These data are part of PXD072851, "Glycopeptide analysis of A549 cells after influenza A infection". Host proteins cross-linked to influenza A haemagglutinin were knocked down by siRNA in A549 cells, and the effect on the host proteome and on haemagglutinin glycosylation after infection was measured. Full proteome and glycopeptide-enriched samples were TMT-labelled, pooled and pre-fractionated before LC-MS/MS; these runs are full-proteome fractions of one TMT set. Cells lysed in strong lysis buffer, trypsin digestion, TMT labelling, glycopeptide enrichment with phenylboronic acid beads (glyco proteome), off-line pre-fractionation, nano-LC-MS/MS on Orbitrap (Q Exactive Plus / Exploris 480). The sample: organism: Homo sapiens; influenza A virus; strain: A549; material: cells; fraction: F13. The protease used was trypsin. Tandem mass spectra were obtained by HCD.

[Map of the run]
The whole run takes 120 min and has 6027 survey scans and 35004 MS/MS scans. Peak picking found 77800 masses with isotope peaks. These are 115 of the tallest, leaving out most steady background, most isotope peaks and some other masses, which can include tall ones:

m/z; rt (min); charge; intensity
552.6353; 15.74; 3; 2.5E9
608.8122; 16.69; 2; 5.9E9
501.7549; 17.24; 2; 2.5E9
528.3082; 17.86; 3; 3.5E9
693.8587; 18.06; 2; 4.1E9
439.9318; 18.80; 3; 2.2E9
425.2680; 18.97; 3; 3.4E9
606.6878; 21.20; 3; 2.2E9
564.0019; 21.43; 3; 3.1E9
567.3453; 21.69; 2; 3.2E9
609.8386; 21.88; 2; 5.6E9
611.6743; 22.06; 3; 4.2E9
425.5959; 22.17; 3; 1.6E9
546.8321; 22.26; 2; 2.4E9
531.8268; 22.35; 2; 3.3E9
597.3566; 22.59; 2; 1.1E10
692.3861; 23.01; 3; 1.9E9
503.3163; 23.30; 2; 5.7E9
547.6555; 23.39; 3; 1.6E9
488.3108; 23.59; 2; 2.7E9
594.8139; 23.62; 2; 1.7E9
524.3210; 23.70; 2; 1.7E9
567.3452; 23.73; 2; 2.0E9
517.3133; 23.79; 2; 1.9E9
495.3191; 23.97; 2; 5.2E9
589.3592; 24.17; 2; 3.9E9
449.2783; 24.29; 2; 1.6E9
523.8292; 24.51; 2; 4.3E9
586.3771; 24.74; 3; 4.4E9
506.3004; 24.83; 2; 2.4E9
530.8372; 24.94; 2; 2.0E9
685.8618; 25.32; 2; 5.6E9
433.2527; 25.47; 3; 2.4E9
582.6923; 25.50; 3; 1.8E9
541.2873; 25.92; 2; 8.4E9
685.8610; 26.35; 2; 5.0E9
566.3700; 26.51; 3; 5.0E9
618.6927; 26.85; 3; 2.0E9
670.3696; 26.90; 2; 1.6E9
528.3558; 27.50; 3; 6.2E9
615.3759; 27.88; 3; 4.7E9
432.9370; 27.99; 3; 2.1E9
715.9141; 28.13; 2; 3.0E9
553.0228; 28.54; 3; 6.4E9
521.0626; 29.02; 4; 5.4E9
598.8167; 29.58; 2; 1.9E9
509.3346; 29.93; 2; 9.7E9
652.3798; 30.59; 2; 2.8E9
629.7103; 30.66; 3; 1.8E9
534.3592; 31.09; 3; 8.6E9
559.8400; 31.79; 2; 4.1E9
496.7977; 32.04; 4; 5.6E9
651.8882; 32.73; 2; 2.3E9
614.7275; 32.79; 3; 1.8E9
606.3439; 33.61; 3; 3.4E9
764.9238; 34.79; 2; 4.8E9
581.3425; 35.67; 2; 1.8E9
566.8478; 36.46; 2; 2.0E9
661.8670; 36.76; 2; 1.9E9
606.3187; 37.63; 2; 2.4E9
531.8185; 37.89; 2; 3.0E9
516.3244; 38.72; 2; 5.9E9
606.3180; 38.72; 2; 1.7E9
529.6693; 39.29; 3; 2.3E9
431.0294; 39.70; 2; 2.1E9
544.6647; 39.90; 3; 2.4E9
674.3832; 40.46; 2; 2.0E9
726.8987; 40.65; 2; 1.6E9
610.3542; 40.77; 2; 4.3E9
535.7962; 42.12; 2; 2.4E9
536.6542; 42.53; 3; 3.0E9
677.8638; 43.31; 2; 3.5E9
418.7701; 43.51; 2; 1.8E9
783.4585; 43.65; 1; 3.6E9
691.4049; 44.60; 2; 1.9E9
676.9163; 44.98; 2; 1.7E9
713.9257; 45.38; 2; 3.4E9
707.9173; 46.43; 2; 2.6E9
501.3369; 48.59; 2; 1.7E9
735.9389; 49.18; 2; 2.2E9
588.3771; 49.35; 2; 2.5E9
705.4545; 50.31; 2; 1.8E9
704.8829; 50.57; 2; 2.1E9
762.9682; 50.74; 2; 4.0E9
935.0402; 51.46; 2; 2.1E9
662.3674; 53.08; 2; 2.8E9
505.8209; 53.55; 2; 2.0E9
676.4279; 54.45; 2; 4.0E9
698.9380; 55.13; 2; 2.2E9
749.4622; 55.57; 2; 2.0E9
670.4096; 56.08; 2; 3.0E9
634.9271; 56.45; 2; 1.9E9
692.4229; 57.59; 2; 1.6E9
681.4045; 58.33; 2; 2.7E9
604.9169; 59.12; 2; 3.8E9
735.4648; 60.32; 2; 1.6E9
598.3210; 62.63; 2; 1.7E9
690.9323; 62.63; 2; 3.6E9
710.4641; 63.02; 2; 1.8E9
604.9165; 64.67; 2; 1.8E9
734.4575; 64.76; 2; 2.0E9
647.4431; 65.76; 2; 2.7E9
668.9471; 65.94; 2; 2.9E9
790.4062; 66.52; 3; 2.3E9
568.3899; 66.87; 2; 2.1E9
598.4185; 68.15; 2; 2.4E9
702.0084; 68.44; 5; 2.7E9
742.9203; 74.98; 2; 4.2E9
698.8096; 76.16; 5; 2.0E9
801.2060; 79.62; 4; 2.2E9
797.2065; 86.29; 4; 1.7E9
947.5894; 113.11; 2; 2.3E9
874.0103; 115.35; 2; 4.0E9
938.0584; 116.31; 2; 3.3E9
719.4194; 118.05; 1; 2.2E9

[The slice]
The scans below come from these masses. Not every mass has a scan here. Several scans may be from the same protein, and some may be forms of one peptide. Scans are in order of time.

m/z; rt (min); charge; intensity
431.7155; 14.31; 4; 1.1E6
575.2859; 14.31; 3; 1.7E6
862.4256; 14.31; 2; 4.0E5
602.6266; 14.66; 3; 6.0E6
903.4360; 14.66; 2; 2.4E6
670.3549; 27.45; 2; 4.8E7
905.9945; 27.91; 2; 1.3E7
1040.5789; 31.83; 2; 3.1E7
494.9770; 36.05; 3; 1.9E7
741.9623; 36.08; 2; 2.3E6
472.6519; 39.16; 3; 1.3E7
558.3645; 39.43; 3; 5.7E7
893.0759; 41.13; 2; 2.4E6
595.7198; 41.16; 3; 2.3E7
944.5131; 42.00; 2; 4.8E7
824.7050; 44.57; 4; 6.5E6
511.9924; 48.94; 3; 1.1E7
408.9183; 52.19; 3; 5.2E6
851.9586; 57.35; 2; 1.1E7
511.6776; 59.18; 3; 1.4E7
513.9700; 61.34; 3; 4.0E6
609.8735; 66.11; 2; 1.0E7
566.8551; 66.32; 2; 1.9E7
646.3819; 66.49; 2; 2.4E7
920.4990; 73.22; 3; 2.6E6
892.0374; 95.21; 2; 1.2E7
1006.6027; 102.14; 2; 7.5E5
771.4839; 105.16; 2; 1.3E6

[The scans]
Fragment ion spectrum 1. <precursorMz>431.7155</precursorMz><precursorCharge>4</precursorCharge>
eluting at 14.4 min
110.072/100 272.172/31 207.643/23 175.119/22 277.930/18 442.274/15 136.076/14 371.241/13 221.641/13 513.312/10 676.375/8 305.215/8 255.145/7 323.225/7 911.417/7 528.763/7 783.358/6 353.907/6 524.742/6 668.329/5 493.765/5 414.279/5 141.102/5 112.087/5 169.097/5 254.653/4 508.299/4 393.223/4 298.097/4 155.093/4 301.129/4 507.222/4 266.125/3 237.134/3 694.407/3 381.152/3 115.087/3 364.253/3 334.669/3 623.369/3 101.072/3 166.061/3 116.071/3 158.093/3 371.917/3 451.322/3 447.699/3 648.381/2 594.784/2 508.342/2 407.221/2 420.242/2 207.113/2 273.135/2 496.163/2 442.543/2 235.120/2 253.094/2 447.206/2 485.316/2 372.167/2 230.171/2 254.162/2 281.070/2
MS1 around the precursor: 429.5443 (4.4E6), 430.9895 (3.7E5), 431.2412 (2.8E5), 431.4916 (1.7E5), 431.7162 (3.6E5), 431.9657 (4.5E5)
Identified fragments: y1 +R = 175.12, y2 +P = 272.17, y3 +V = 371.24, y4 +H = 508.30, y4++ = 254.65, y5 +C(cam) = 668.33, y5++ = 334.67, y6 +D = 783.36, y7 +Q = 911.42, y8++ +H = 524.74, b1 +(tmtpro)-H = 442.27, b1++ = 221.64, b2 +A = 513.31, b3 +Y = 676.38, b4++ +H = 407.22, b6++ +QD = 528.76, y1-NH3 = 158.09, y2-H2O = 254.16, y2-NH3 = 255.15, y7-H2O++ = 447.21, y7-NH3++ = 447.70, a1 = 414.28, a2 = 485.32, a3 = 648.38, int(HV) = 237.13, int(HQ) = 266.13, int(YH-CO) = 273.14, int(C(cam)H) = 298.10, int(YH) = 301.13, int(AYH) = 372.17, int(HQD) = 381.15, Q immonium = 101.07, H immonium = 110.07, R-NH3 immonium = 112.09, Y immonium = 136.08, whole tag = 305.22
Candidates: {"(tmtpro)-HAYHQDC(cam)HVPR": "99%"}
Source protein: PHD finger protein 1 (PHF1, O43189)

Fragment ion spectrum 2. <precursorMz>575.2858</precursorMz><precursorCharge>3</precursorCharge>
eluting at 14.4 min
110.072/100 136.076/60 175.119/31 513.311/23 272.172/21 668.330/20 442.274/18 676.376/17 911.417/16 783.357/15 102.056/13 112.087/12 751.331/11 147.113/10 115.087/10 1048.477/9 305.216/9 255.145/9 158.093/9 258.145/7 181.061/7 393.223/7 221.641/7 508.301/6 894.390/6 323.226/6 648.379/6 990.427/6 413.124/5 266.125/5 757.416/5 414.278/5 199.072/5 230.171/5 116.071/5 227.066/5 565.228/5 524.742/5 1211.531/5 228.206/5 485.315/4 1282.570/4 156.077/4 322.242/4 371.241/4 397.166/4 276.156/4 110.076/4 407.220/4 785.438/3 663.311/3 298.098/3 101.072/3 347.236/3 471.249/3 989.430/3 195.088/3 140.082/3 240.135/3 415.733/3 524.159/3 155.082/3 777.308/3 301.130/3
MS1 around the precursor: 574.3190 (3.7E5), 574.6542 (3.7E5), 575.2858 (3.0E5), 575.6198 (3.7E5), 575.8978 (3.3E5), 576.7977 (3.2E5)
Same neutral mass as scan 1, in a different charge state and at about the same time. The peaks in common include that scan's y1, y2, y3, y4, y5, y6, y7 and y8++.
Identified fragments: y1 +R = 175.12, y2 +P = 272.17, y3 +V = 371.24, y4 +H = 508.30, y5 +C(cam) = 668.33, y6 +D = 783.36, y7 +Q = 911.42, y8 +H = 1048.48, y8++ = 524.74, y9 +Y = 1211.53, y10 +A = 1282.57, b1 +(tmtpro)-H = 442.27, b1++ = 221.64, b2 +A = 513.31, b3 +Y = 676.38, b4++ +H = 407.22, b5++ +Q = 471.25, y1-NH3 = 158.09, y2-NH3 = 255.15, y7-NH3 = 894.39, a1 = 414.28, a2 = 485.32, a3 = 648.38, int(HQ) = 266.13, int(C(cam)H) = 298.10, int(YH) = 301.13, int(C(cam)HV) = 397.17, int(DC(cam)H) = 413.12, Q immonium = 101.07, H immonium = 110.07, R-NH3 immonium = 112.09, Y immonium = 136.08, whole tag = 305.22
Candidates: {"(tmtpro)-HAYHQDC(cam)HVPR": "99%"}
Source protein: PHD finger protein 1 (PHF1, O43189)

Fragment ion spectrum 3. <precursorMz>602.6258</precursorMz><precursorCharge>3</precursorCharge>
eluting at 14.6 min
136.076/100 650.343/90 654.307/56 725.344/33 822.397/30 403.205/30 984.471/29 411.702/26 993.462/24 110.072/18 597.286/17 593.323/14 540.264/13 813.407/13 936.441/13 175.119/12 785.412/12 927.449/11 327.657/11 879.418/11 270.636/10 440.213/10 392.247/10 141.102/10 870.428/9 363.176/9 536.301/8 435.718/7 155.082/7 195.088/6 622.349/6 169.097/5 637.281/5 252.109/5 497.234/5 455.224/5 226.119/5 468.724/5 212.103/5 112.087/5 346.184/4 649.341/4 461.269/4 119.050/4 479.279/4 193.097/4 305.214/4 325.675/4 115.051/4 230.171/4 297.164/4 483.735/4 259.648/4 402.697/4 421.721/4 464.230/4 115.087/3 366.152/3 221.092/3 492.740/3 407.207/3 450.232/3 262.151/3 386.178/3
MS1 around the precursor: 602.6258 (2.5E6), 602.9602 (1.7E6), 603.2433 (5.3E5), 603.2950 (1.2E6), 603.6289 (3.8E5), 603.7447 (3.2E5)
Identified fragments: y1 +R = 175.12, y3 +GN = 346.18, y4 +G = 403.21, y5 +H = 540.26, y5++ = 270.64, y6 +G = 597.29, y7 +G = 654.31, y7++ = 327.66, y8 +A = 725.34, y8++ = 363.18, y9 +P = 822.40, y9++ = 411.70, y10 +G = 879.42, y10++ = 440.21, y11 +G = 936.44, y11++ = 468.72, y12 +G = 993.46, y12++ = 497.23, b1 +(tmtpro)-S = 392.25, b2 +S = 479.28, b3 +G = 536.30, b4 +G = 593.32, b5 +G = 650.34, b6 +Y = 813.41, b7 +G = 870.43, b8 +G = 927.45, b9 +G = 984.47, y4-NH3 = 386.18, y7-NH3 = 637.28, b2-H2O = 461.27, a5 = 622.35, a6 = 785.41, int(GG) = 115.05, int(PA-CO) = 141.10, int(GP) = 155.08, int(PA) = 169.10, int(GY-CO) = 193.10, int(GH) = 195.09, int(GGP) = 212.10, int(GY) = 221.09, int(GPA) = 226.12, int(GGH) = 252.11, int(HGGN) = 366.15, H immonium = 110.07, R-NH3 immonium = 112.09, Y immonium = 136.08, whole tag = 305.21
Candidates: {"(tmtpro)-SSGGGYGGGPAGGHGGNR": "99%"}
Source protein: ATP-dependent DNA/RNA helicase DHX36 (DHX36, Q9H2U1)

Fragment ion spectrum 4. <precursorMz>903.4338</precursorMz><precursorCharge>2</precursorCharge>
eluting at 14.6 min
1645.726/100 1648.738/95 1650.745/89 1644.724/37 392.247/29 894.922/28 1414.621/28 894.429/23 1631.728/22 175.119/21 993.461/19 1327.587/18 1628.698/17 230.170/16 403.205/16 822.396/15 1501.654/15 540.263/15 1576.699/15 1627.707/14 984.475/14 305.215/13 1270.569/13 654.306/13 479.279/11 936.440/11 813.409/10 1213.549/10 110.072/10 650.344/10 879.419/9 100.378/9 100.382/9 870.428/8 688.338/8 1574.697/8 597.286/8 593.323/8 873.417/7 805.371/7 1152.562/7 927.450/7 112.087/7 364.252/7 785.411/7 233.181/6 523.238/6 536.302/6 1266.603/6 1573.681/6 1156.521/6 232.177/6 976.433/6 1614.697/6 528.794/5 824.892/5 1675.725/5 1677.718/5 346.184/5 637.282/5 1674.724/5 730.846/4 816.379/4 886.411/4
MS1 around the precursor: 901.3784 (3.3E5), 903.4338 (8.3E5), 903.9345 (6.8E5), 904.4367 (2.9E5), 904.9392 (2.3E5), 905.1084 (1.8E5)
Same neutral mass as scan 3, at another charge and at about the same time. Shared peaks include scan 3's y4, y5, y6, y7, y9, y10, y11 and y12.
Identified fragments: y1 +R = 175.12, y3 +GN = 346.18, y4 +G = 403.21, y5 +H = 540.26, y6 +G = 597.29, y7 +G = 654.31, y9 +PA = 822.40, y10 +G = 879.42, y11 +G = 936.44, y12 +G = 993.46, y13 +Y = 1156.52, y14 +G = 1213.55, y15 +G = 1270.57, y16 +G = 1327.59, y17 +S = 1414.62, b1 +(tmtpro)-S = 392.25, b2 +S = 479.28, b3 +G = 536.30, b4 +G = 593.32, b5 +G = 650.34, b6 +Y = 813.41, b7 +G = 870.43, b8 +G = 927.45, b9 +G = 984.48, b11 +PA = 1152.56, b13 +GG = 1266.60, b15++ +HG = 730.85, b17++ +GN = 816.38, y5-NH3 = 523.24, y7-NH3 = 637.28, y9-NH3 = 805.37, y12-NH3 = 976.43, a1 = 364.25, a6 = 785.41, precursor-H2O++ = 894.43, precursor-NH3++ = 894.92, H immonium = 110.07, R-NH3 immonium = 112.09, whole tag = 305.22
Candidates: {"(tmtpro)-SSGGGYGGGPAGGHGGNR": "99%"}
Source protein: ATP-dependent DNA/RNA helicase DHX36 (DHX36, Q9H2U1)

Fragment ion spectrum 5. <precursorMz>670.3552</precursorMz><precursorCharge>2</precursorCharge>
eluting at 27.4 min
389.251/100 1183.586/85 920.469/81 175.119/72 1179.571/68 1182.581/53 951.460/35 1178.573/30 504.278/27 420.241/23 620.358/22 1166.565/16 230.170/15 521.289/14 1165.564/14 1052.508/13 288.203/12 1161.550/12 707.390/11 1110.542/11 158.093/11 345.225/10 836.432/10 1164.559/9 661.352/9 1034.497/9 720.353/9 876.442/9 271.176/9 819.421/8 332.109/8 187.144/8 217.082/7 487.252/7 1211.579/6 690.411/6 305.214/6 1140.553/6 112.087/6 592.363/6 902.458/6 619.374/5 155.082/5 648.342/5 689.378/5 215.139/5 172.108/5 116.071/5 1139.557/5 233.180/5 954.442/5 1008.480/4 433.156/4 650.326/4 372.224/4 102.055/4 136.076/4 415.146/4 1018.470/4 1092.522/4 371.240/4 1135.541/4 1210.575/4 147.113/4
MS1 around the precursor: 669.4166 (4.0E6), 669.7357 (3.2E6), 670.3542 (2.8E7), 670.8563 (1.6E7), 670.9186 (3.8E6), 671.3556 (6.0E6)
Identified fragments: y1 +R = 175.12, y2 +I = 288.20, y3 +T = 389.25, y4 +D = 504.28, y6 +SE = 720.35, y7 +V = 819.42, y8 +T = 920.47, b1 +(tmtpro)-D = 420.24, b2 +T = 521.29, b3 +V = 620.36, b4 +S = 707.39, b5 +E = 836.43, b6 +D = 951.46, b7 +T = 1052.51, y1-NH3 = 158.09, y2-NH3 = 271.18, y3-H2O = 371.24, y3-NH3 = 372.22, y4-NH3 = 487.25, y8-H2O = 902.46, b4-H2O = 689.38, b7-H2O = 1034.50, a3 = 592.36, precursor-H2O++ = 661.35, int(TI-CO) = 187.14, int(TI) = 215.14, int(SE) = 217.08, int(SED) = 332.11, int(SEDT) = 433.16, E immonium = 102.06, R-NH3 immonium = 112.09, whole tag = 305.21
Candidates: {"(tmtpro)-DTVSEDTIR": "99%"}
Source protein: Ribosome-recycling factor, mitochondrial (MRRF, Q96E11)

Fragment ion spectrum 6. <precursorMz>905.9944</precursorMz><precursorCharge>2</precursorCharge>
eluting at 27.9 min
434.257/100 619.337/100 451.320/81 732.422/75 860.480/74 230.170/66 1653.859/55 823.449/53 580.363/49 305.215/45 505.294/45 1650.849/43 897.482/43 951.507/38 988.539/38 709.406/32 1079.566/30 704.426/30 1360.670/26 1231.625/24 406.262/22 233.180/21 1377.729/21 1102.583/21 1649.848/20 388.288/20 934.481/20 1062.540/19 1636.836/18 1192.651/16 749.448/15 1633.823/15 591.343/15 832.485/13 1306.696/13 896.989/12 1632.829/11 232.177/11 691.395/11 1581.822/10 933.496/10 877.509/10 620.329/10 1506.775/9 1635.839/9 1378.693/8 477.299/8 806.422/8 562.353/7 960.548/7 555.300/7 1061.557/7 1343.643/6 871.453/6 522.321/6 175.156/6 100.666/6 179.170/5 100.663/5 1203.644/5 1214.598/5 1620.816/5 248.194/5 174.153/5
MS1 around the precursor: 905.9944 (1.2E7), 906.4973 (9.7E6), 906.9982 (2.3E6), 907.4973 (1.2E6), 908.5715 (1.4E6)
Identified fragments: y1 +K(tmtpro) = 451.32, y2 +E = 580.36, y3 +E = 709.41, y4 +N = 823.45, y5 +Q = 951.51, y6 +Q = 1079.57, y7 +L = 1192.65, y8 +N = 1306.70, y9 +A = 1377.73, b1 +(tmtpro)-E = 434.26, b2 +A = 505.29, b3 +N = 619.34, b4 +L = 732.42, b5 +Q = 860.48, b6 +Q = 988.54, b7 +N = 1102.58, b8 +E = 1231.63, b9 +E = 1360.67, y2-H2O = 562.35, y3-H2O = 691.40, y4-NH3 = 806.42, y5-H2O = 933.50, y5-NH3 = 934.48, y6-H2O = 1061.56, y6-NH3 = 1062.54, b8-NH3 = 1214.60, b9-NH3 = 1343.64, a1 = 406.26, a2 = 477.30, a3 = 591.34, a4 = 704.43, a5 = 832.49, a6 = 960.55, precursor-H2O++ = 896.99, precursor-NH3++ = 897.48, whole tag = 305.22
Candidates: {"(tmtpro)-EANLQQNEEK(tmtpro)": "99%"}
Source protein: Serine/threonine-protein phosphatase 4 regulatory subunit 2 (PPP4R2, Q9NY27)

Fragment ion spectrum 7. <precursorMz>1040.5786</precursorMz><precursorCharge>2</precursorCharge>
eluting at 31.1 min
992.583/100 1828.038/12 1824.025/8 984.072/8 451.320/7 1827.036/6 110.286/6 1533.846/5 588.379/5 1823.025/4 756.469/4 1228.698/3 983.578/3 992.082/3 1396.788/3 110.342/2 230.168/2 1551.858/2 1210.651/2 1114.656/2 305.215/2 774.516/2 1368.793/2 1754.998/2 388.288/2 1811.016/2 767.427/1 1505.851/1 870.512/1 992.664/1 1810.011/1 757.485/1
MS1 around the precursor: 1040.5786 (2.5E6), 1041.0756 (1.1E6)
Identified fragments: nothing assigned
Candidates: unassigned

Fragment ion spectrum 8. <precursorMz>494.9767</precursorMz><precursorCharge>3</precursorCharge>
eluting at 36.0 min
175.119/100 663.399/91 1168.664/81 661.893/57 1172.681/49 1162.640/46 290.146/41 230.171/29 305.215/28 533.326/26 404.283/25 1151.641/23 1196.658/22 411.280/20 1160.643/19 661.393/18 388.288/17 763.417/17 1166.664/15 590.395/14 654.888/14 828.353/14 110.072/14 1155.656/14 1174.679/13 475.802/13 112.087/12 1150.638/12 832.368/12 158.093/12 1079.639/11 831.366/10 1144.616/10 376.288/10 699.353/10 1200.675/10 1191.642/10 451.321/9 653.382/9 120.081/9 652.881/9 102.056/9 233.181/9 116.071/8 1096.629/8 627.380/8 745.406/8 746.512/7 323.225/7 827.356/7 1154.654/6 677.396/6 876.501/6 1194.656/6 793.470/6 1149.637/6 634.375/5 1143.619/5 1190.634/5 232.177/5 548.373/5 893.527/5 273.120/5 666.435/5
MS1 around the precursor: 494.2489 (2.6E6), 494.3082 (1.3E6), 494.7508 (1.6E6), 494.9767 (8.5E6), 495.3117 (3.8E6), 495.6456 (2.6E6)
Identified fragments: y1 +R = 175.12, y4++ +TLK(tmtpro) = 411.28, y5++ +E = 475.80, y6 +E = 1079.64, b1 +(tmtpro)-V = 404.28, b2 +E = 533.33, b4 +ET = 763.42, b5 +L = 876.50, y1-NH3 = 158.09, y2-NH3 = 590.40, b4-H2O = 745.41, a1 = 376.29, a3 = 634.38, E immonium = 102.06, R-NH3 immonium = 112.09, whole tag = 305.22
Candidates: {"(tmtpro)-VEETLK(tmtpro)R": "99%"}
Source protein: Probable ATP-dependent RNA helicase DDX49 (DDX49, Q9Y6V7) (or a close relative)

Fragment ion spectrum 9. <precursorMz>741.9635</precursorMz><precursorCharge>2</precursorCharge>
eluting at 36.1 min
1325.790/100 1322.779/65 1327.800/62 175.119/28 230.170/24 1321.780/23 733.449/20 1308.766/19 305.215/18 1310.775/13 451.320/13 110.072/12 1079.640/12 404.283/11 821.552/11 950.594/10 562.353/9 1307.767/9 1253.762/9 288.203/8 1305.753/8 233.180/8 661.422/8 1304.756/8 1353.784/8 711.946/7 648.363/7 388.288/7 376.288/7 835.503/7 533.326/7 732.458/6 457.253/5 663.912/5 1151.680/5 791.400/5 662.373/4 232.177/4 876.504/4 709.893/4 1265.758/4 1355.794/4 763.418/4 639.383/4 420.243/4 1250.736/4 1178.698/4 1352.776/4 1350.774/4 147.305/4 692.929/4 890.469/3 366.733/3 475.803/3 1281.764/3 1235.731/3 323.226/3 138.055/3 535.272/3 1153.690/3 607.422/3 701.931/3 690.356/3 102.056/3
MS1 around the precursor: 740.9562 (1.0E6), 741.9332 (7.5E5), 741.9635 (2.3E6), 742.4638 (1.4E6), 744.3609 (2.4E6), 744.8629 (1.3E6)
The same neutral mass as scan 8, in a different charge state and at about the same time. The peaks in common include scan 8's b1, b2, b4, b5, y1, y5++ and y6.
Identified fragments: y1 +R = 175.12, y2 +K(tmtpro) = 607.42, y4 +TL = 821.55, y5 +E = 950.59, y5++ = 475.80, y6 +E = 1079.64, b1 +(tmtpro)-V = 404.28, b2 +E = 533.33, b3 +E = 662.37, b4 +T = 763.42, b5 +L = 876.50, a1 = 376.29, precursor-NH3++ = 733.45, E immonium = 102.06, whole tag = 305.22
Candidates: {"(tmtpro)-VEETLK(tmtpro)R": "99%"}
Source protein: Probable ATP-dependent RNA helicase DDX49 (DDX49, Q9Y6V7) (or a close relative)

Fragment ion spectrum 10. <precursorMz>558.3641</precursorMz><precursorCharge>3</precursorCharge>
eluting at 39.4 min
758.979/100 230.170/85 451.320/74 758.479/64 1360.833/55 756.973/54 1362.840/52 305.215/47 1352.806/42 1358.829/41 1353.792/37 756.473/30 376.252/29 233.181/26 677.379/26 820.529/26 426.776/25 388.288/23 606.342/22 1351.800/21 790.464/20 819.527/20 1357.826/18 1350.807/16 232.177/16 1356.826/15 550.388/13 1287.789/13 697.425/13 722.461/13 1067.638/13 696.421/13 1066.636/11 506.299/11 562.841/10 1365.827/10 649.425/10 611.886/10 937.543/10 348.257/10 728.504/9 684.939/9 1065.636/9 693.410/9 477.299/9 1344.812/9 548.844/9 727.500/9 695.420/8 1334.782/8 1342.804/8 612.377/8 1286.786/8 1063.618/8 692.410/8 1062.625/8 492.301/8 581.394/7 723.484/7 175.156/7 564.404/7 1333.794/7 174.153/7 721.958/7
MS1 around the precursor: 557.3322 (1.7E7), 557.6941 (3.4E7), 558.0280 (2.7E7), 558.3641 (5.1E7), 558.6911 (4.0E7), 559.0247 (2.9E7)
Identified fragments: y1 +K(tmtpro) = 451.32, y6++ = 649.43, b1 +(tmtpro)-A = 376.25, b2 +T = 477.30, b3 +E = 606.34, b4 +A = 677.38, b5 +L = 790.46, b6++ +K(tmtpro) = 611.89, a1 = 348.26, whole tag = 305.22
Candidates: {"(tmtpro)-ATEALK(tmtpro)K(tmtpro)": "95%", "(tmtpro)-ATAEK(tmtpro)IK(tmtpro)": "5%"}
The evidence is split between these peptides.
Source protein: Glycerophosphodiester phosphodiesterase 1 (GDE1, Q9NZC3)

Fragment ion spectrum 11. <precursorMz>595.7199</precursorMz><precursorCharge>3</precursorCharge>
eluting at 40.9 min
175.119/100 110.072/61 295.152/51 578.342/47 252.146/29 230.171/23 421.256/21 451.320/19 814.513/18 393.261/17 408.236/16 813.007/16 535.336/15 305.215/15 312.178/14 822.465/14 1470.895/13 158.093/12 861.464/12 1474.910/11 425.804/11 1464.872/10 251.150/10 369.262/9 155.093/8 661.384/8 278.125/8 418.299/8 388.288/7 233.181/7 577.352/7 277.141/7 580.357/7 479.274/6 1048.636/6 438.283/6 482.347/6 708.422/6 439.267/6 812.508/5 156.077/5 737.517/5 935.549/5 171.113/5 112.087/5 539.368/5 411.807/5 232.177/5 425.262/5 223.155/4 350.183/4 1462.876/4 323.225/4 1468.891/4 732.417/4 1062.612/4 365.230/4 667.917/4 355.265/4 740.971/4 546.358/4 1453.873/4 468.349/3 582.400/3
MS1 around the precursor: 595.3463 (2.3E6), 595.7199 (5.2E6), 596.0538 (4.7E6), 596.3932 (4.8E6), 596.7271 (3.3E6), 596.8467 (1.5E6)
Identified fragments: y1 +K(tmtpro) = 451.32, y2 +E = 580.36, y3 +Q = 708.42, y4 +N = 822.47, y5 +I = 935.55, y6 +L = 1048.64, b1 +(tmtpro)-K(tmtpro) = 737.52, b1++ = 369.26, b2++ +L = 425.80, b3++ +I = 482.35, b4++ +N = 539.37, b6++ +QE = 667.92, whole tag = 305.22
Candidates: {"(tmtpro)-K(tmtpro)LINQEK(tmtpro)": "90%"}
Source protein: ATP-dependent DNA/RNA helicase DHX36 (DHX36, Q9H2U1)

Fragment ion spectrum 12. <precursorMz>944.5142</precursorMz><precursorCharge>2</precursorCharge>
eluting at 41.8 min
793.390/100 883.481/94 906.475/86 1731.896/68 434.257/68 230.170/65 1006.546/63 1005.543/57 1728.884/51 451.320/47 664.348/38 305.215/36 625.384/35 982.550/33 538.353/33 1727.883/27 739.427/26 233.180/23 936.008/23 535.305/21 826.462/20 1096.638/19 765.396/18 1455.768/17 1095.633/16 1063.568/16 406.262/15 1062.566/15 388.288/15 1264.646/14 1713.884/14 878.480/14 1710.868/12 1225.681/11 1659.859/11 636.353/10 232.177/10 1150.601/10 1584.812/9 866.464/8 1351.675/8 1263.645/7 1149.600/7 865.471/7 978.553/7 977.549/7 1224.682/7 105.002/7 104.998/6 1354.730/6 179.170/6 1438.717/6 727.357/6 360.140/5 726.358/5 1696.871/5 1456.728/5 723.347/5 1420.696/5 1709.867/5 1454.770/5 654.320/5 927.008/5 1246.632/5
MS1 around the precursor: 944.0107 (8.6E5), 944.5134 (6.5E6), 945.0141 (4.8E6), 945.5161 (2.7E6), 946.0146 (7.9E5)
Identified fragments: y1 +K(tmtpro) = 451.32, y2 +S = 538.35, y3 +S = 625.38, y4 +N = 739.43, y5 +S = 826.46, y6 +G = 883.48, y7 +V = 982.55, y8 +L = 1095.63, y9 +E = 1224.68, y11 +TE = 1454.77, b1 +(tmtpro)-E = 434.26, b2 +T = 535.31, b3 +E = 664.35, b4 +E = 793.39, b5 +L = 906.48, b6 +V = 1005.54, b7 +G = 1062.57, b8 +S = 1149.60, b9 +N = 1263.65, y6-H2O = 865.47, a1 = 406.26, a3 = 636.35, a4 = 765.40, a5 = 878.48, a6 = 977.55, int(TEE) = 360.14, whole tag = 305.22, a6 M+1 = 978.55, b6 M+1 = 1006.55, b7 M+1 = 1063.57, y8 M+1 = 1096.64, b8 M+1 = 1150.60
Candidates: {"(tmtpro)-ETEELVGSNSSK(tmtpro)": "99%"}
Source protein: Serine/threonine-protein phosphatase 4 regulatory subunit 2 (PPP4R2, Q9NY27)

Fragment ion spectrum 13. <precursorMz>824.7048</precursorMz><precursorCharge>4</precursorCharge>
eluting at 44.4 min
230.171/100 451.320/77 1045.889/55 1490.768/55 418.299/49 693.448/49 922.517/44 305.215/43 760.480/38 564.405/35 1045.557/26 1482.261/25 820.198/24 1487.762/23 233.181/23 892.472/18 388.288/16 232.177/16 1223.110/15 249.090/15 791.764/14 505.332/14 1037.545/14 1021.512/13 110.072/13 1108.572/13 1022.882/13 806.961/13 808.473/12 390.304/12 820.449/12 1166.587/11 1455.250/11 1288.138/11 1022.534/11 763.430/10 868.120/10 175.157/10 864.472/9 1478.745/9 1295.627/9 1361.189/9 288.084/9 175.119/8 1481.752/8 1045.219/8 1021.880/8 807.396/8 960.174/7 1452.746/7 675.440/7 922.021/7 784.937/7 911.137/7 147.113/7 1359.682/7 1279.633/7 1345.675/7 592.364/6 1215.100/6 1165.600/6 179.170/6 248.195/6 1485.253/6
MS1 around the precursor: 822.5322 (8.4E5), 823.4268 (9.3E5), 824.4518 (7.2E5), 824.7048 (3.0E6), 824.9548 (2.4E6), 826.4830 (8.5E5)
Identified fragments: y1 +K(tmtpro) = 451.32, y2 +I = 564.41, y3 +E = 693.45, y4 +D = 808.47, y5 +N = 922.52, y6 +D = 1037.55, y7 +E = 1166.59, y8 +E = 1295.63, y9++ +K(tmtpro) = 864.47, b1 +(tmtpro)-L = 418.30, b2 +S = 505.33, b3 +S = 592.36, b5 +GN = 763.43, b6 +E = 892.47, b7 +E = 1021.51, b13+++ = 791.76, b15+++ +ND = 868.12, b16+++ +E = 911.14, y3-H2O = 675.44, a1 = 390.30, precursor-NH3++++ = 820.20, whole tag = 305.22, precursor-NH3++++ M+1 = 820.45
Candidates: {"(tmtpro)-LSSGNEENK(tmtpro)K(tmtpro)EEDNDEIK(tmtpro) isolated at M+1": "98%"}
Source protein: Cysteine and histidine-rich domain-containing protein 1 (CHORDC1, Q9UHD1)

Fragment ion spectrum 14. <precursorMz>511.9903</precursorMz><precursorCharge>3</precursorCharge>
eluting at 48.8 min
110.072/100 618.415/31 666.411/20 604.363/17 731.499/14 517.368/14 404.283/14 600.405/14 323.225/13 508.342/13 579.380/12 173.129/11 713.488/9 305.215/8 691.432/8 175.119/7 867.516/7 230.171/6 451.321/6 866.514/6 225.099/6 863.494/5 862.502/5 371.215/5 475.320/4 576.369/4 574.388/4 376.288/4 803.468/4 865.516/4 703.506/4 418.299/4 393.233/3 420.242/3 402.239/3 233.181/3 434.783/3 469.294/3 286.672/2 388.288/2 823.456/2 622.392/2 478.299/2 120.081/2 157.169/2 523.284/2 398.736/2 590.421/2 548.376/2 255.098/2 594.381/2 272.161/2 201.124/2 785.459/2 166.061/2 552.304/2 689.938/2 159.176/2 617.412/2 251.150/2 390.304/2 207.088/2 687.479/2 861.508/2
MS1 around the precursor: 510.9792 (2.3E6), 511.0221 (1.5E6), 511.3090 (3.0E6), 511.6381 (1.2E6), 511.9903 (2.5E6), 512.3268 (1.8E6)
Identified fragments: y1 +K(tmtpro) = 451.32, y2 +G = 508.34, y3 +A = 579.38, y4 +S = 666.41, y5 +H = 803.47, y5++ = 402.24, b1 +(tmtpro)-V = 404.28, b2 +L = 517.37, b3 +T = 618.42, b4 +I = 731.50, b5++ +H = 434.78, b6++ +S = 478.30, y5-H2O = 785.46, y5-H2O++ = 393.23, b3-H2O = 600.41, b4-H2O = 713.49, b6-H2O++ = 469.29, a1 = 376.29, a3 = 590.42, a4 = 703.51, int(HS-H2O) = 207.09, int(HS) = 225.10, int(IH) = 251.15, H immonium = 110.07, whole tag = 305.22
Candidates: {"(tmtpro)-VLTIHSAGK(tmtpro)": "99%"}
Source protein: Protein mono-ADP-ribosyltransferase PARP16 (PARP16, Q8N5Y8)

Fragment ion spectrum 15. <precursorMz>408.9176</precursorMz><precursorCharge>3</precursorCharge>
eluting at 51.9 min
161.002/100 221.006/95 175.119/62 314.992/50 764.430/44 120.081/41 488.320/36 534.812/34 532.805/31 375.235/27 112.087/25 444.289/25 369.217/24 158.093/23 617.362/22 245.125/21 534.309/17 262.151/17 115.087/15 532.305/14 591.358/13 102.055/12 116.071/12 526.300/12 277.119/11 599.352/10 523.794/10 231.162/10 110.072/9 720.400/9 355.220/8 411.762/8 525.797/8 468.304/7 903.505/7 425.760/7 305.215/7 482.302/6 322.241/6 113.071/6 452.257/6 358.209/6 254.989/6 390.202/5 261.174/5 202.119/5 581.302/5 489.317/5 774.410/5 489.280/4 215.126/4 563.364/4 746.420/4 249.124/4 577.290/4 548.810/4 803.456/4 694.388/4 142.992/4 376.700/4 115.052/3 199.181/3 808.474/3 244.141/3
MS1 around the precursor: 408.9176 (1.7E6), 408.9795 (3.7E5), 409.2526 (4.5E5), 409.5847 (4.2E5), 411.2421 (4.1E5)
Identified fragments: y1 +R = 175.12, y2 +S = 262.15, y3 +L = 375.24, y4 +L = 488.32, y5 +E = 617.36, y6 +F = 764.43, b1++ +(tmtpro)-R = 231.16, b3++ +FE = 369.22, b4++ +L = 425.76, b5++ +L = 482.30, y1-NH3 = 158.09, y2-H2O = 244.14, y2-NH3 = 245.13, y3-NH3 = 358.21, y5-H2O = 599.35, y6-H2O = 746.42, b2-NH3 = 591.36, b3-NH3 = 720.40, int(FEL) = 390.20, E immonium = 102.06, R-NH3 immonium = 112.09, F immonium = 120.08, whole tag = 305.22
Candidates: {"(tmtpro)-RFELLSR": "99%"}
Source protein: EH domain-binding protein 1-like protein 1 (EHBP1L1, Q8N3D4)

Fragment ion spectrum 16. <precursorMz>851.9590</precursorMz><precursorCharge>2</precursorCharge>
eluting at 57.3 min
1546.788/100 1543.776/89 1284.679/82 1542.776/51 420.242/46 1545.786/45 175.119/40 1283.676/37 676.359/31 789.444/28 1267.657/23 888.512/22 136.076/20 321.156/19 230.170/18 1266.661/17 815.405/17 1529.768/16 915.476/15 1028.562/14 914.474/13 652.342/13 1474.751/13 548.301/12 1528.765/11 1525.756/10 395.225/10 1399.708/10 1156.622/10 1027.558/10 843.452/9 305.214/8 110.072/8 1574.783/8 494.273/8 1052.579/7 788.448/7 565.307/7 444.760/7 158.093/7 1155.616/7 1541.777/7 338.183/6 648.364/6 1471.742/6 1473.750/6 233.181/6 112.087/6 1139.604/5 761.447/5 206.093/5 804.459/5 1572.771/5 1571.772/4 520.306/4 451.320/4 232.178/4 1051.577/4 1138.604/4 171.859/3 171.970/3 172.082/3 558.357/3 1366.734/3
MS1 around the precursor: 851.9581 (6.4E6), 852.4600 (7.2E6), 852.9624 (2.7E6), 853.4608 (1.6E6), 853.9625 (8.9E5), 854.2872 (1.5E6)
Identified fragments: y1 +R = 175.12, y2 +Y = 338.18, y4 +GV = 494.27, y5 +A = 565.31, y6 +S = 652.34, y7 +Y = 815.41, y8 +V = 914.47, y9 +L = 1027.56, y10 +Q = 1155.62, y11 +Q = 1283.68, b1 +(tmtpro)-D = 420.24, b2 +Q = 548.30, b3 +Q = 676.36, b4 +L = 789.44, b5 +V = 888.51, b6 +Y = 1051.58, b7 +S = 1138.60, b9 +AG = 1266.66, y1-NH3 = 158.09, y2-NH3 = 321.16, a2 = 520.31, a3 = 648.36, a4 = 761.45, precursor-NH3++ = 843.45, R-NH3 immonium = 112.09, Y immonium = 136.08, whole tag = 305.21, y8 M+1 = 915.48, b9 M+1 = 1267.66
Candidates: {"(tmtpro)-DQQLVYSAGVYR": "99%"}
Source protein: Anaphase-promoting complex subunit 2 (ANAPC2, Q9UJX6)

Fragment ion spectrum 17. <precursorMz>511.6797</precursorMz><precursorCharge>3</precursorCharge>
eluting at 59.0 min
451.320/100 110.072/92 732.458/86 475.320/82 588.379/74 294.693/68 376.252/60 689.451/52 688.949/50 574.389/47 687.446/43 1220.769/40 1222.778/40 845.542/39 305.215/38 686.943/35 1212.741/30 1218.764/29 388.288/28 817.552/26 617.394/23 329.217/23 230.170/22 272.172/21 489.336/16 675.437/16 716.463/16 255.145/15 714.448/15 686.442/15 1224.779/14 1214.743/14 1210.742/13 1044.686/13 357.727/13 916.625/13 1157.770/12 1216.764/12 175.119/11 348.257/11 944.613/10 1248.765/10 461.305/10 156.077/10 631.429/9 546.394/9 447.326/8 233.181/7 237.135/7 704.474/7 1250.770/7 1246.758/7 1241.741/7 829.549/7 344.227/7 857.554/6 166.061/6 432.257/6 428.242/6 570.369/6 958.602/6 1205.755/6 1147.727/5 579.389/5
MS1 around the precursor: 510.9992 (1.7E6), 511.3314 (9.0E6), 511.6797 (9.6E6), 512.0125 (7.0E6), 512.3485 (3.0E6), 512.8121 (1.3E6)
Identified fragments: y1 +R = 175.12, y2 +P = 272.17, y3 +K(tmtpro) = 704.47, y4 +L = 817.55, y5 +V = 916.63, y6 +Q = 1044.69, y7 +L = 1157.77, y7++ = 579.39, b1 +(tmtpro)-A = 376.25, b2 +L = 489.34, b3 +Q = 617.39, b4 +V = 716.46, b5 +L = 829.55, b6++ +K(tmtpro) = 631.43, y2-NH3 = 255.15, y3-NH3 = 687.45, y3-NH3++ = 344.23, a1 = 348.26, whole tag = 305.22
Candidates: {"(tmtpro)-ALQVLK(tmtpro)PR": "90%"}
Source protein: Glycerophosphodiester phosphodiesterase 1 (GDE1, Q9NZC3)
Likely co-fragmented peptide: (tmtpro)-AVVTGLVHK(tmtpro) (3+), giving y1 = 451.32, b2 = 475.32, b3 = 574.39, y2 = 588.38, b4 = 675.44, b5 = 732.46, b6 = 845.54, y5 = 857.55, b7 = 944.61, y6 = 958.60

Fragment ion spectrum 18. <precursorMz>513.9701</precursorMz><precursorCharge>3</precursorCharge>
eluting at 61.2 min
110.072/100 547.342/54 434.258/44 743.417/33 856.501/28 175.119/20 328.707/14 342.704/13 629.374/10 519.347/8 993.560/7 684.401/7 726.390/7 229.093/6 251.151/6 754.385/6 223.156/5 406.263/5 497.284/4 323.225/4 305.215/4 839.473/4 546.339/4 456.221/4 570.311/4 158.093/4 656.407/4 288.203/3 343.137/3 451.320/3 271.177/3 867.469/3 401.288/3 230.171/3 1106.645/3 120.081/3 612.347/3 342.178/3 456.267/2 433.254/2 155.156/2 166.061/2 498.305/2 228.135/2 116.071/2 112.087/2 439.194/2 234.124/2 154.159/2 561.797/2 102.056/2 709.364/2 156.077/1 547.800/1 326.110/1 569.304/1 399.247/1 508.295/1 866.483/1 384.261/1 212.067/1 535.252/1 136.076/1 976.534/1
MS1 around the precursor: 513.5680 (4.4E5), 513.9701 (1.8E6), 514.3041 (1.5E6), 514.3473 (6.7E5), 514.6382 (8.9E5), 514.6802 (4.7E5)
Identified fragments: y1 +R = 175.12, y2 +L = 288.20, y3 +L = 401.29, y5 +NN = 629.37, y6 +N = 743.42, y7 +L = 856.50, y8 +H = 993.56, y8++ = 497.28, y9 +L = 1106.65, b1 +(tmtpro)-E = 434.26, b2 +L = 547.34, b3 +H = 684.40, b3++ = 342.70, b4++ +L = 399.25, b5++ +N = 456.27, b7++ +NN = 570.31, y1-NH3 = 158.09, y2-NH3 = 271.18, y3-NH3 = 384.26, y4-NH3 = 498.31, y5-NH3 = 612.35, y6-NH3 = 726.39, y7-NH3 = 839.47, y8-NH3 = 976.53, b7-NH3++ = 561.80, a1 = 406.26, a2 = 519.35, a3 = 656.41, precursor-NH3+++ = 508.30, int(LH-CO) = 223.16, int(LN) = 228.14, int(NN) = 229.09, int(LH) = 251.15, int(LNN) = 342.18, int(NNN) = 343.14, int(LNNN) = 456.22, E immonium = 102.06, H immonium = 110.07, R-NH3 immonium = 112.09, whole tag = 305.22
Candidates: {"(tmtpro)-ELHLNNNLLR": "99%"}
Source protein: CCR4-NOT transcription complex subunit 6 (CNOT6, Q9ULM6)

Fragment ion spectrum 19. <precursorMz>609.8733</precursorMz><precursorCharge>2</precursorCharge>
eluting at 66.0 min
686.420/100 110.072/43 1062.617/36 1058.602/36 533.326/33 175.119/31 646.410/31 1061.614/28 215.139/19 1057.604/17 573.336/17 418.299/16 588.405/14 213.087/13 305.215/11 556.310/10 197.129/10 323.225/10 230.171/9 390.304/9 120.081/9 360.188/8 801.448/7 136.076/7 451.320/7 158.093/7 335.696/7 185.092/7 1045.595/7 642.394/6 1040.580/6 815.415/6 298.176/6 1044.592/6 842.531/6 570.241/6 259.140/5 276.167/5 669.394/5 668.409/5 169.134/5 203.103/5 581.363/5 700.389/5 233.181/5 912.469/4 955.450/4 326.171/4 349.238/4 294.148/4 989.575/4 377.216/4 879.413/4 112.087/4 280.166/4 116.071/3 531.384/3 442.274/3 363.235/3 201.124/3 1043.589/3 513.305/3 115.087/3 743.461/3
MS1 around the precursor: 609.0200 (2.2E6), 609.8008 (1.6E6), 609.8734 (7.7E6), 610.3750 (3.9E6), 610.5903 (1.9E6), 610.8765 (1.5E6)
Identified fragments: y1 +R = 175.12, y2 +T = 276.17, y3 +T = 377.22, y5 +PV = 573.34, y6 +L = 686.42, y7 +D = 801.45, b1 +(tmtpro)-L = 418.30, b2 +D = 533.33, b3 +L = 646.41, b4 +P = 743.46, b5 +V = 842.53, y1-NH3 = 158.09, y2-NH3 = 259.14, y3-NH3 = 360.19, y5-NH3 = 556.31, y6-H2O = 668.41, y6-NH3 = 669.39, a1 = 390.30, int(PV-CO) = 169.13, int(TT-H2O) = 185.09, int(PV) = 197.13, int(VT) = 201.12, int(TT) = 203.10, int(PVT-H2O) = 280.17, int(PVT) = 298.18, int(DLP) = 326.17, R-NH3 immonium = 112.09, whole tag = 305.22
Candidates: {"(tmtpro)-LDLPVTTR": "99%"}
Source protein: Rho guanine nucleotide exchange factor 2 (ARHGEF2, Q92974)

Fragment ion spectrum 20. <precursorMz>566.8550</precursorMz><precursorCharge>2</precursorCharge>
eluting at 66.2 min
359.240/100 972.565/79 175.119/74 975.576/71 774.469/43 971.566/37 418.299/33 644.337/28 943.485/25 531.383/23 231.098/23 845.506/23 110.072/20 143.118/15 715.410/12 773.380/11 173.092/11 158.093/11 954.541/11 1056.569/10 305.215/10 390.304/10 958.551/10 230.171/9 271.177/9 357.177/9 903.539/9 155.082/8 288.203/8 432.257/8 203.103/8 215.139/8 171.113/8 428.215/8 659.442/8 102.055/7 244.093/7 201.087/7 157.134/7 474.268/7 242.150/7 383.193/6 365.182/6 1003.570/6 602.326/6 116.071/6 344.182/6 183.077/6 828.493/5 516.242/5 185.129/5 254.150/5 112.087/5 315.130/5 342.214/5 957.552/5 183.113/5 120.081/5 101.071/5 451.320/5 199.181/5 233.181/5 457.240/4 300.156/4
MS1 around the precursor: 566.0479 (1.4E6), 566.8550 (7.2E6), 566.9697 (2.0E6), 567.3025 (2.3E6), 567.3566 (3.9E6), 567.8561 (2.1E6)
Identified fragments: y1 +R = 175.12, y2 +I = 288.20, y3 +A = 359.24, y4 +D = 474.27, y5 +Q = 602.33, y6 +L = 715.41, b1 +(tmtpro)-L = 418.30, b2 +L = 531.38, b3 +Q = 659.44, b4 +D = 774.47, b5 +A = 845.51, y1-NH3 = 158.09, y2-NH3 = 271.18, y3-NH3 = 342.21, y4-NH3 = 457.24, a1 = 390.30, int(DAI) = 300.16, int(QDA) = 315.13, int(LQD) = 357.18, int(LQDA) = 428.22, Q immonium = 101.07, R-NH3 immonium = 112.09, whole tag = 305.22
Candidates: {"(tmtpro)-LLQDAIR": "60%", "(tmtpro)-LLQDALR": "35%"}
Leucine and isoleucine cannot be told apart here.
Source protein: Rho guanine nucleotide exchange factor 2 (ARHGEF2, Q92974) (or a close relative)

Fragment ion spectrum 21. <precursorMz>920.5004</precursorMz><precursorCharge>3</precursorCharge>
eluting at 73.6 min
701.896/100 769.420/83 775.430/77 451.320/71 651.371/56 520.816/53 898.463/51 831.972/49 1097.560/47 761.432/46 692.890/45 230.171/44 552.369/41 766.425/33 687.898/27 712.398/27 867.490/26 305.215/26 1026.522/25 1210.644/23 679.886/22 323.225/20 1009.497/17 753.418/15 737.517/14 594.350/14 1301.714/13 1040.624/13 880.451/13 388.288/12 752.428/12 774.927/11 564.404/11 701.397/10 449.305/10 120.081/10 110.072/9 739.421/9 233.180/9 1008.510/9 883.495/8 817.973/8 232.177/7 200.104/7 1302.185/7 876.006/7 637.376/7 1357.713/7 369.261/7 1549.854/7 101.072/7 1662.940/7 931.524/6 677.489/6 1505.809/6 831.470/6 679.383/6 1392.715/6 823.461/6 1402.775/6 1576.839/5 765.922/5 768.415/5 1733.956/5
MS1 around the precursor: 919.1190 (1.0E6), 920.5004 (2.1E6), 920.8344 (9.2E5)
Identified fragments: y1 +K(tmtpro) = 451.32, y2 +T = 552.37, y3 +C(cam) = 712.40, y4 +G = 769.42, y5 +E = 898.46, y6 +Q = 1026.52, y7 +A = 1097.56, y8 +L = 1210.64, y9 +F = 1357.71, b1 +(tmtpro)-K(tmtpro) = 737.52, b1++ = 369.26, b4 +TSD = 1040.62, b4++ = 520.82, b5++ +F = 594.35, b6++ +N = 651.37, b7 +T = 1402.78, b7++ = 701.90, b8 +F = 1549.85, b8++ = 775.43, b9 +L = 1662.94, b9++ = 831.97, b10++ +A = 867.49, b11++ +Q = 931.52, y5-H2O = 880.45, y6-H2O = 1008.51, y6-NH3 = 1009.50, b7-H2O++ = 692.89, b8-H2O++ = 766.43, b9-NH3++ = 823.46, int(AQ) = 200.10, Q immonium = 101.07, F immonium = 120.08, whole tag = 305.22
Candidates: {"(tmtpro)-K(tmtpro)TSDFNTFLAQEGC(cam)TK(tmtpro)": "99%"}
Source protein: Cysteine and histidine-rich domain-containing protein 1 (CHORDC1, Q9UHD1)

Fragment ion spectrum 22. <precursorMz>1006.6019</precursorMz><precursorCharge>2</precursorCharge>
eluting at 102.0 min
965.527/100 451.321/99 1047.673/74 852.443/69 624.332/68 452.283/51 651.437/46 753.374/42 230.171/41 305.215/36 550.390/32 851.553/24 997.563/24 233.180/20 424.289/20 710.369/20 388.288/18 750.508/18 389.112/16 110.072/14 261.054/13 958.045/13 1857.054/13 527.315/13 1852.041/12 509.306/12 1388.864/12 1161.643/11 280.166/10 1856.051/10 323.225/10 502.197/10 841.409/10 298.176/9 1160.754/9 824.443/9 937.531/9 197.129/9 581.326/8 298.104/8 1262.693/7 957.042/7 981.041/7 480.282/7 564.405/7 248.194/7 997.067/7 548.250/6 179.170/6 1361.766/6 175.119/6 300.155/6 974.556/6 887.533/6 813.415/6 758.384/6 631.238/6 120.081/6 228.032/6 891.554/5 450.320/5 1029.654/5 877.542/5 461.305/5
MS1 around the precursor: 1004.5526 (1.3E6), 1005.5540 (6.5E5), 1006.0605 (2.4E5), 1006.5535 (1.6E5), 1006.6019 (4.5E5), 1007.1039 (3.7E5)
Identified fragments: y1 +K(tmtpro) = 451.32, y2 +V = 550.39, y3 +T = 651.44, y4 +V = 750.51, y5 +T = 851.55, y7 +PV = 1047.67, y8 +I = 1160.75, y10 +EV = 1388.86, b1 +(tmtpro)-F = 452.28, b2 +G = 509.31, b3 +N(deam) = 624.33, b4 +E = 753.37, b5 +V = 852.44, b6 +I = 965.53, b8 +PV = 1161.64, b9 +T = 1262.69, b10 +V = 1361.77, a1 = 424.29, a5 = 824.44, a6 = 937.53, int(PV) = 197.13, int(PVT-H2O) = 280.17, int(PVT) = 298.18, F immonium = 120.08, whole tag = 305.22
Candidates: {"(tmtpro)-FGN(deam)EVIPVTVTVK(tmtpro)": "99%"}
Source protein: Acetyl-CoA acetyltransferase, mitochondrial (ACAT1, P24752)

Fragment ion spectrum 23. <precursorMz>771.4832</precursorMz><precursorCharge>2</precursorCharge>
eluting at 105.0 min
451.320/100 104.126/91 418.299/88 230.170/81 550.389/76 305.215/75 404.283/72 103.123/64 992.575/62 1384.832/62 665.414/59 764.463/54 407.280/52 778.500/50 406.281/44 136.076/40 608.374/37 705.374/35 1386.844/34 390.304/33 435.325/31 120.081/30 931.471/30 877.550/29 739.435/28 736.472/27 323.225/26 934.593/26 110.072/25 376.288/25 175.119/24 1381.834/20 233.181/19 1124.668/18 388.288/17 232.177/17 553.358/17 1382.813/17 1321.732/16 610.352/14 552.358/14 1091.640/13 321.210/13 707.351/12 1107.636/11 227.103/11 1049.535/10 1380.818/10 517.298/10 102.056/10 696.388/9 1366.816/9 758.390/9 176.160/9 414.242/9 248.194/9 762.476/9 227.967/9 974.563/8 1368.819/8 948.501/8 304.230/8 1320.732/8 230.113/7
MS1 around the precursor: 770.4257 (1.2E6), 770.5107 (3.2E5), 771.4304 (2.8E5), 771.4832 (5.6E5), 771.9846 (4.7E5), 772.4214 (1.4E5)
Identified fragments: y1 +K(tmtpro) = 451.32, y2 +V = 550.39, y3 +D = 665.41, y4 +I = 778.50, y6 +GV = 934.59, y7 +W(kyn) = 1124.67, b1 +(tmtpro)-L = 418.30, b2 +W(kyn) = 608.37, b4 +GV = 764.46, b5 +I = 877.55, b6 +D = 992.58, b7 +V = 1091.64, y7-NH3 = 1107.64, b6-H2O = 974.56, a1 = 390.30, a4 = 736.47, precursor-H2O++ = 762.48, whole tag = 305.22
Candidates: {"(tmtpro)-LW(kyn)GVIDVK(tmtpro)": "90%"}
Source protein: Cysteine and histidine-rich domain-containing protein 1 (CHORDC1, Q9UHD1)

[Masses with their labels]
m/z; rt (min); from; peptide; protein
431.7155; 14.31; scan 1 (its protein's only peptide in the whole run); (tmtpro)-HAYHQDC(cam)HVPR; PHF1 (rests on one peptide)
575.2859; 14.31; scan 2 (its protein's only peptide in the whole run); (tmtpro)-HAYHQDC(cam)HVPR; PHF1 (rests on one peptide)
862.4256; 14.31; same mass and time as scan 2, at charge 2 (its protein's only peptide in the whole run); (tmtpro)-HAYHQDC(cam)HVPR; PHF1 (rests on one peptide)
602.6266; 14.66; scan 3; (tmtpro)-SSGGGYGGGPAGGHGGNR; DHX36
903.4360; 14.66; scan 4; (tmtpro)-SSGGGYGGGPAGGHGGNR; DHX36
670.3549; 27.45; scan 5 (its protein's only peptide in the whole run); (tmtpro)-DTVSEDTIR; MRRF (rests on one peptide)
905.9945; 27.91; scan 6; (tmtpro)-EANLQQNEEK(tmtpro); PPP4R2
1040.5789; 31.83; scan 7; unassigned; -
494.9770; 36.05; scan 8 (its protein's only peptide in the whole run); (tmtpro)-VEETLK(tmtpro)R; DDX49 (or a close relative) (rests on one peptide)
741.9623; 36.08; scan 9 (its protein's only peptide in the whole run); (tmtpro)-VEETLK(tmtpro)R; DDX49 (or a close relative) (rests on one peptide)
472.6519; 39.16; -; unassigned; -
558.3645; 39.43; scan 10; (tmtpro)-ATEALK(tmtpro)K(tmtpro); GDE1
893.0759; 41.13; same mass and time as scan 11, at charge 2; (tmtpro)-K(tmtpro)LINQEK(tmtpro); DHX36
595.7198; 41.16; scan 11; (tmtpro)-K(tmtpro)LINQEK(tmtpro); DHX36
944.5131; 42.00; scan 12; (tmtpro)-ETEELVGSNSSK(tmtpro); PPP4R2
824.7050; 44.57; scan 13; (tmtpro)-LSSGNEENK(tmtpro)K(tmtpro)EEDNDEIK(tmtpro) isolated at M+1; CHORDC1
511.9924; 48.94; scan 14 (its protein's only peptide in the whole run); (tmtpro)-VLTIHSAGK(tmtpro); PARP16 (rests on one peptide)
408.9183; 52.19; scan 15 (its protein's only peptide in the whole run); (tmtpro)-RFELLSR; EHBP1L1 (rests on one peptide)
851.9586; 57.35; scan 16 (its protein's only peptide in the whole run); (tmtpro)-DQQLVYSAGVYR; ANAPC2 (rests on one peptide)
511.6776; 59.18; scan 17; (tmtpro)-ALQVLK(tmtpro)PR; GDE1
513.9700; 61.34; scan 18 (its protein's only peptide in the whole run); (tmtpro)-ELHLNNNLLR; CNOT6 (rests on one peptide)
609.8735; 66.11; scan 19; (tmtpro)-LDLPVTTR; ARHGEF2
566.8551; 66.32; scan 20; (tmtpro)-LLQDAIR (I or L uncertain); ARHGEF2 (or a close relative)
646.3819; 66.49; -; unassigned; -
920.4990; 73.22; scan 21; (tmtpro)-K(tmtpro)TSDFNTFLAQEGC(cam)TK(tmtpro); CHORDC1
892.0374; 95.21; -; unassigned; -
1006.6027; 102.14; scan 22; (tmtpro)-FGN(deam)EVIPVTVTVK(tmtpro); ACAT1
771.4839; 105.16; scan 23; (tmtpro)-LW(kyn)GVIDVK(tmtpro); CHORDC1

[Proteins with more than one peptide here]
- Scans 3, 4 and 11: 2 peptides of ATP-dependent DNA/RNA helicase DHX36 (DHX36, Q9H2U1). These scans cover residues 17-34 and 146-152 of its 1008 residues.
- Scans 6 and 12: 2 peptides of Serine/threonine-protein phosphatase 4 regulatory subunit 2 (PPP4R2, Q9NY27). These scans cover residues 201-210 and 379-390 of its 417 residues.
- Scans 10 and 17: 2 peptides of Glycerophosphodiester phosphodiesterase 1 (GDE1, Q9NZC3). These scans cover residues 55-62 and 182-188 of its 331 residues.
- Scans 13, 21 and 23: 3 peptides of Cysteine and histidine-rich domain-containing protein 1 (CHORDC1, Q9UHD1). These scans cover residues 135-152, 198-213 and 282-289 of its 332 residues.
- Scans 19 and 20: 2 peptides of Rho guanine nucleotide exchange factor 2 (ARHGEF2, Q92974). These scans cover residues 654-660 and 909-916 of its 986 residues. 1 of the peptides could also come from a close relative.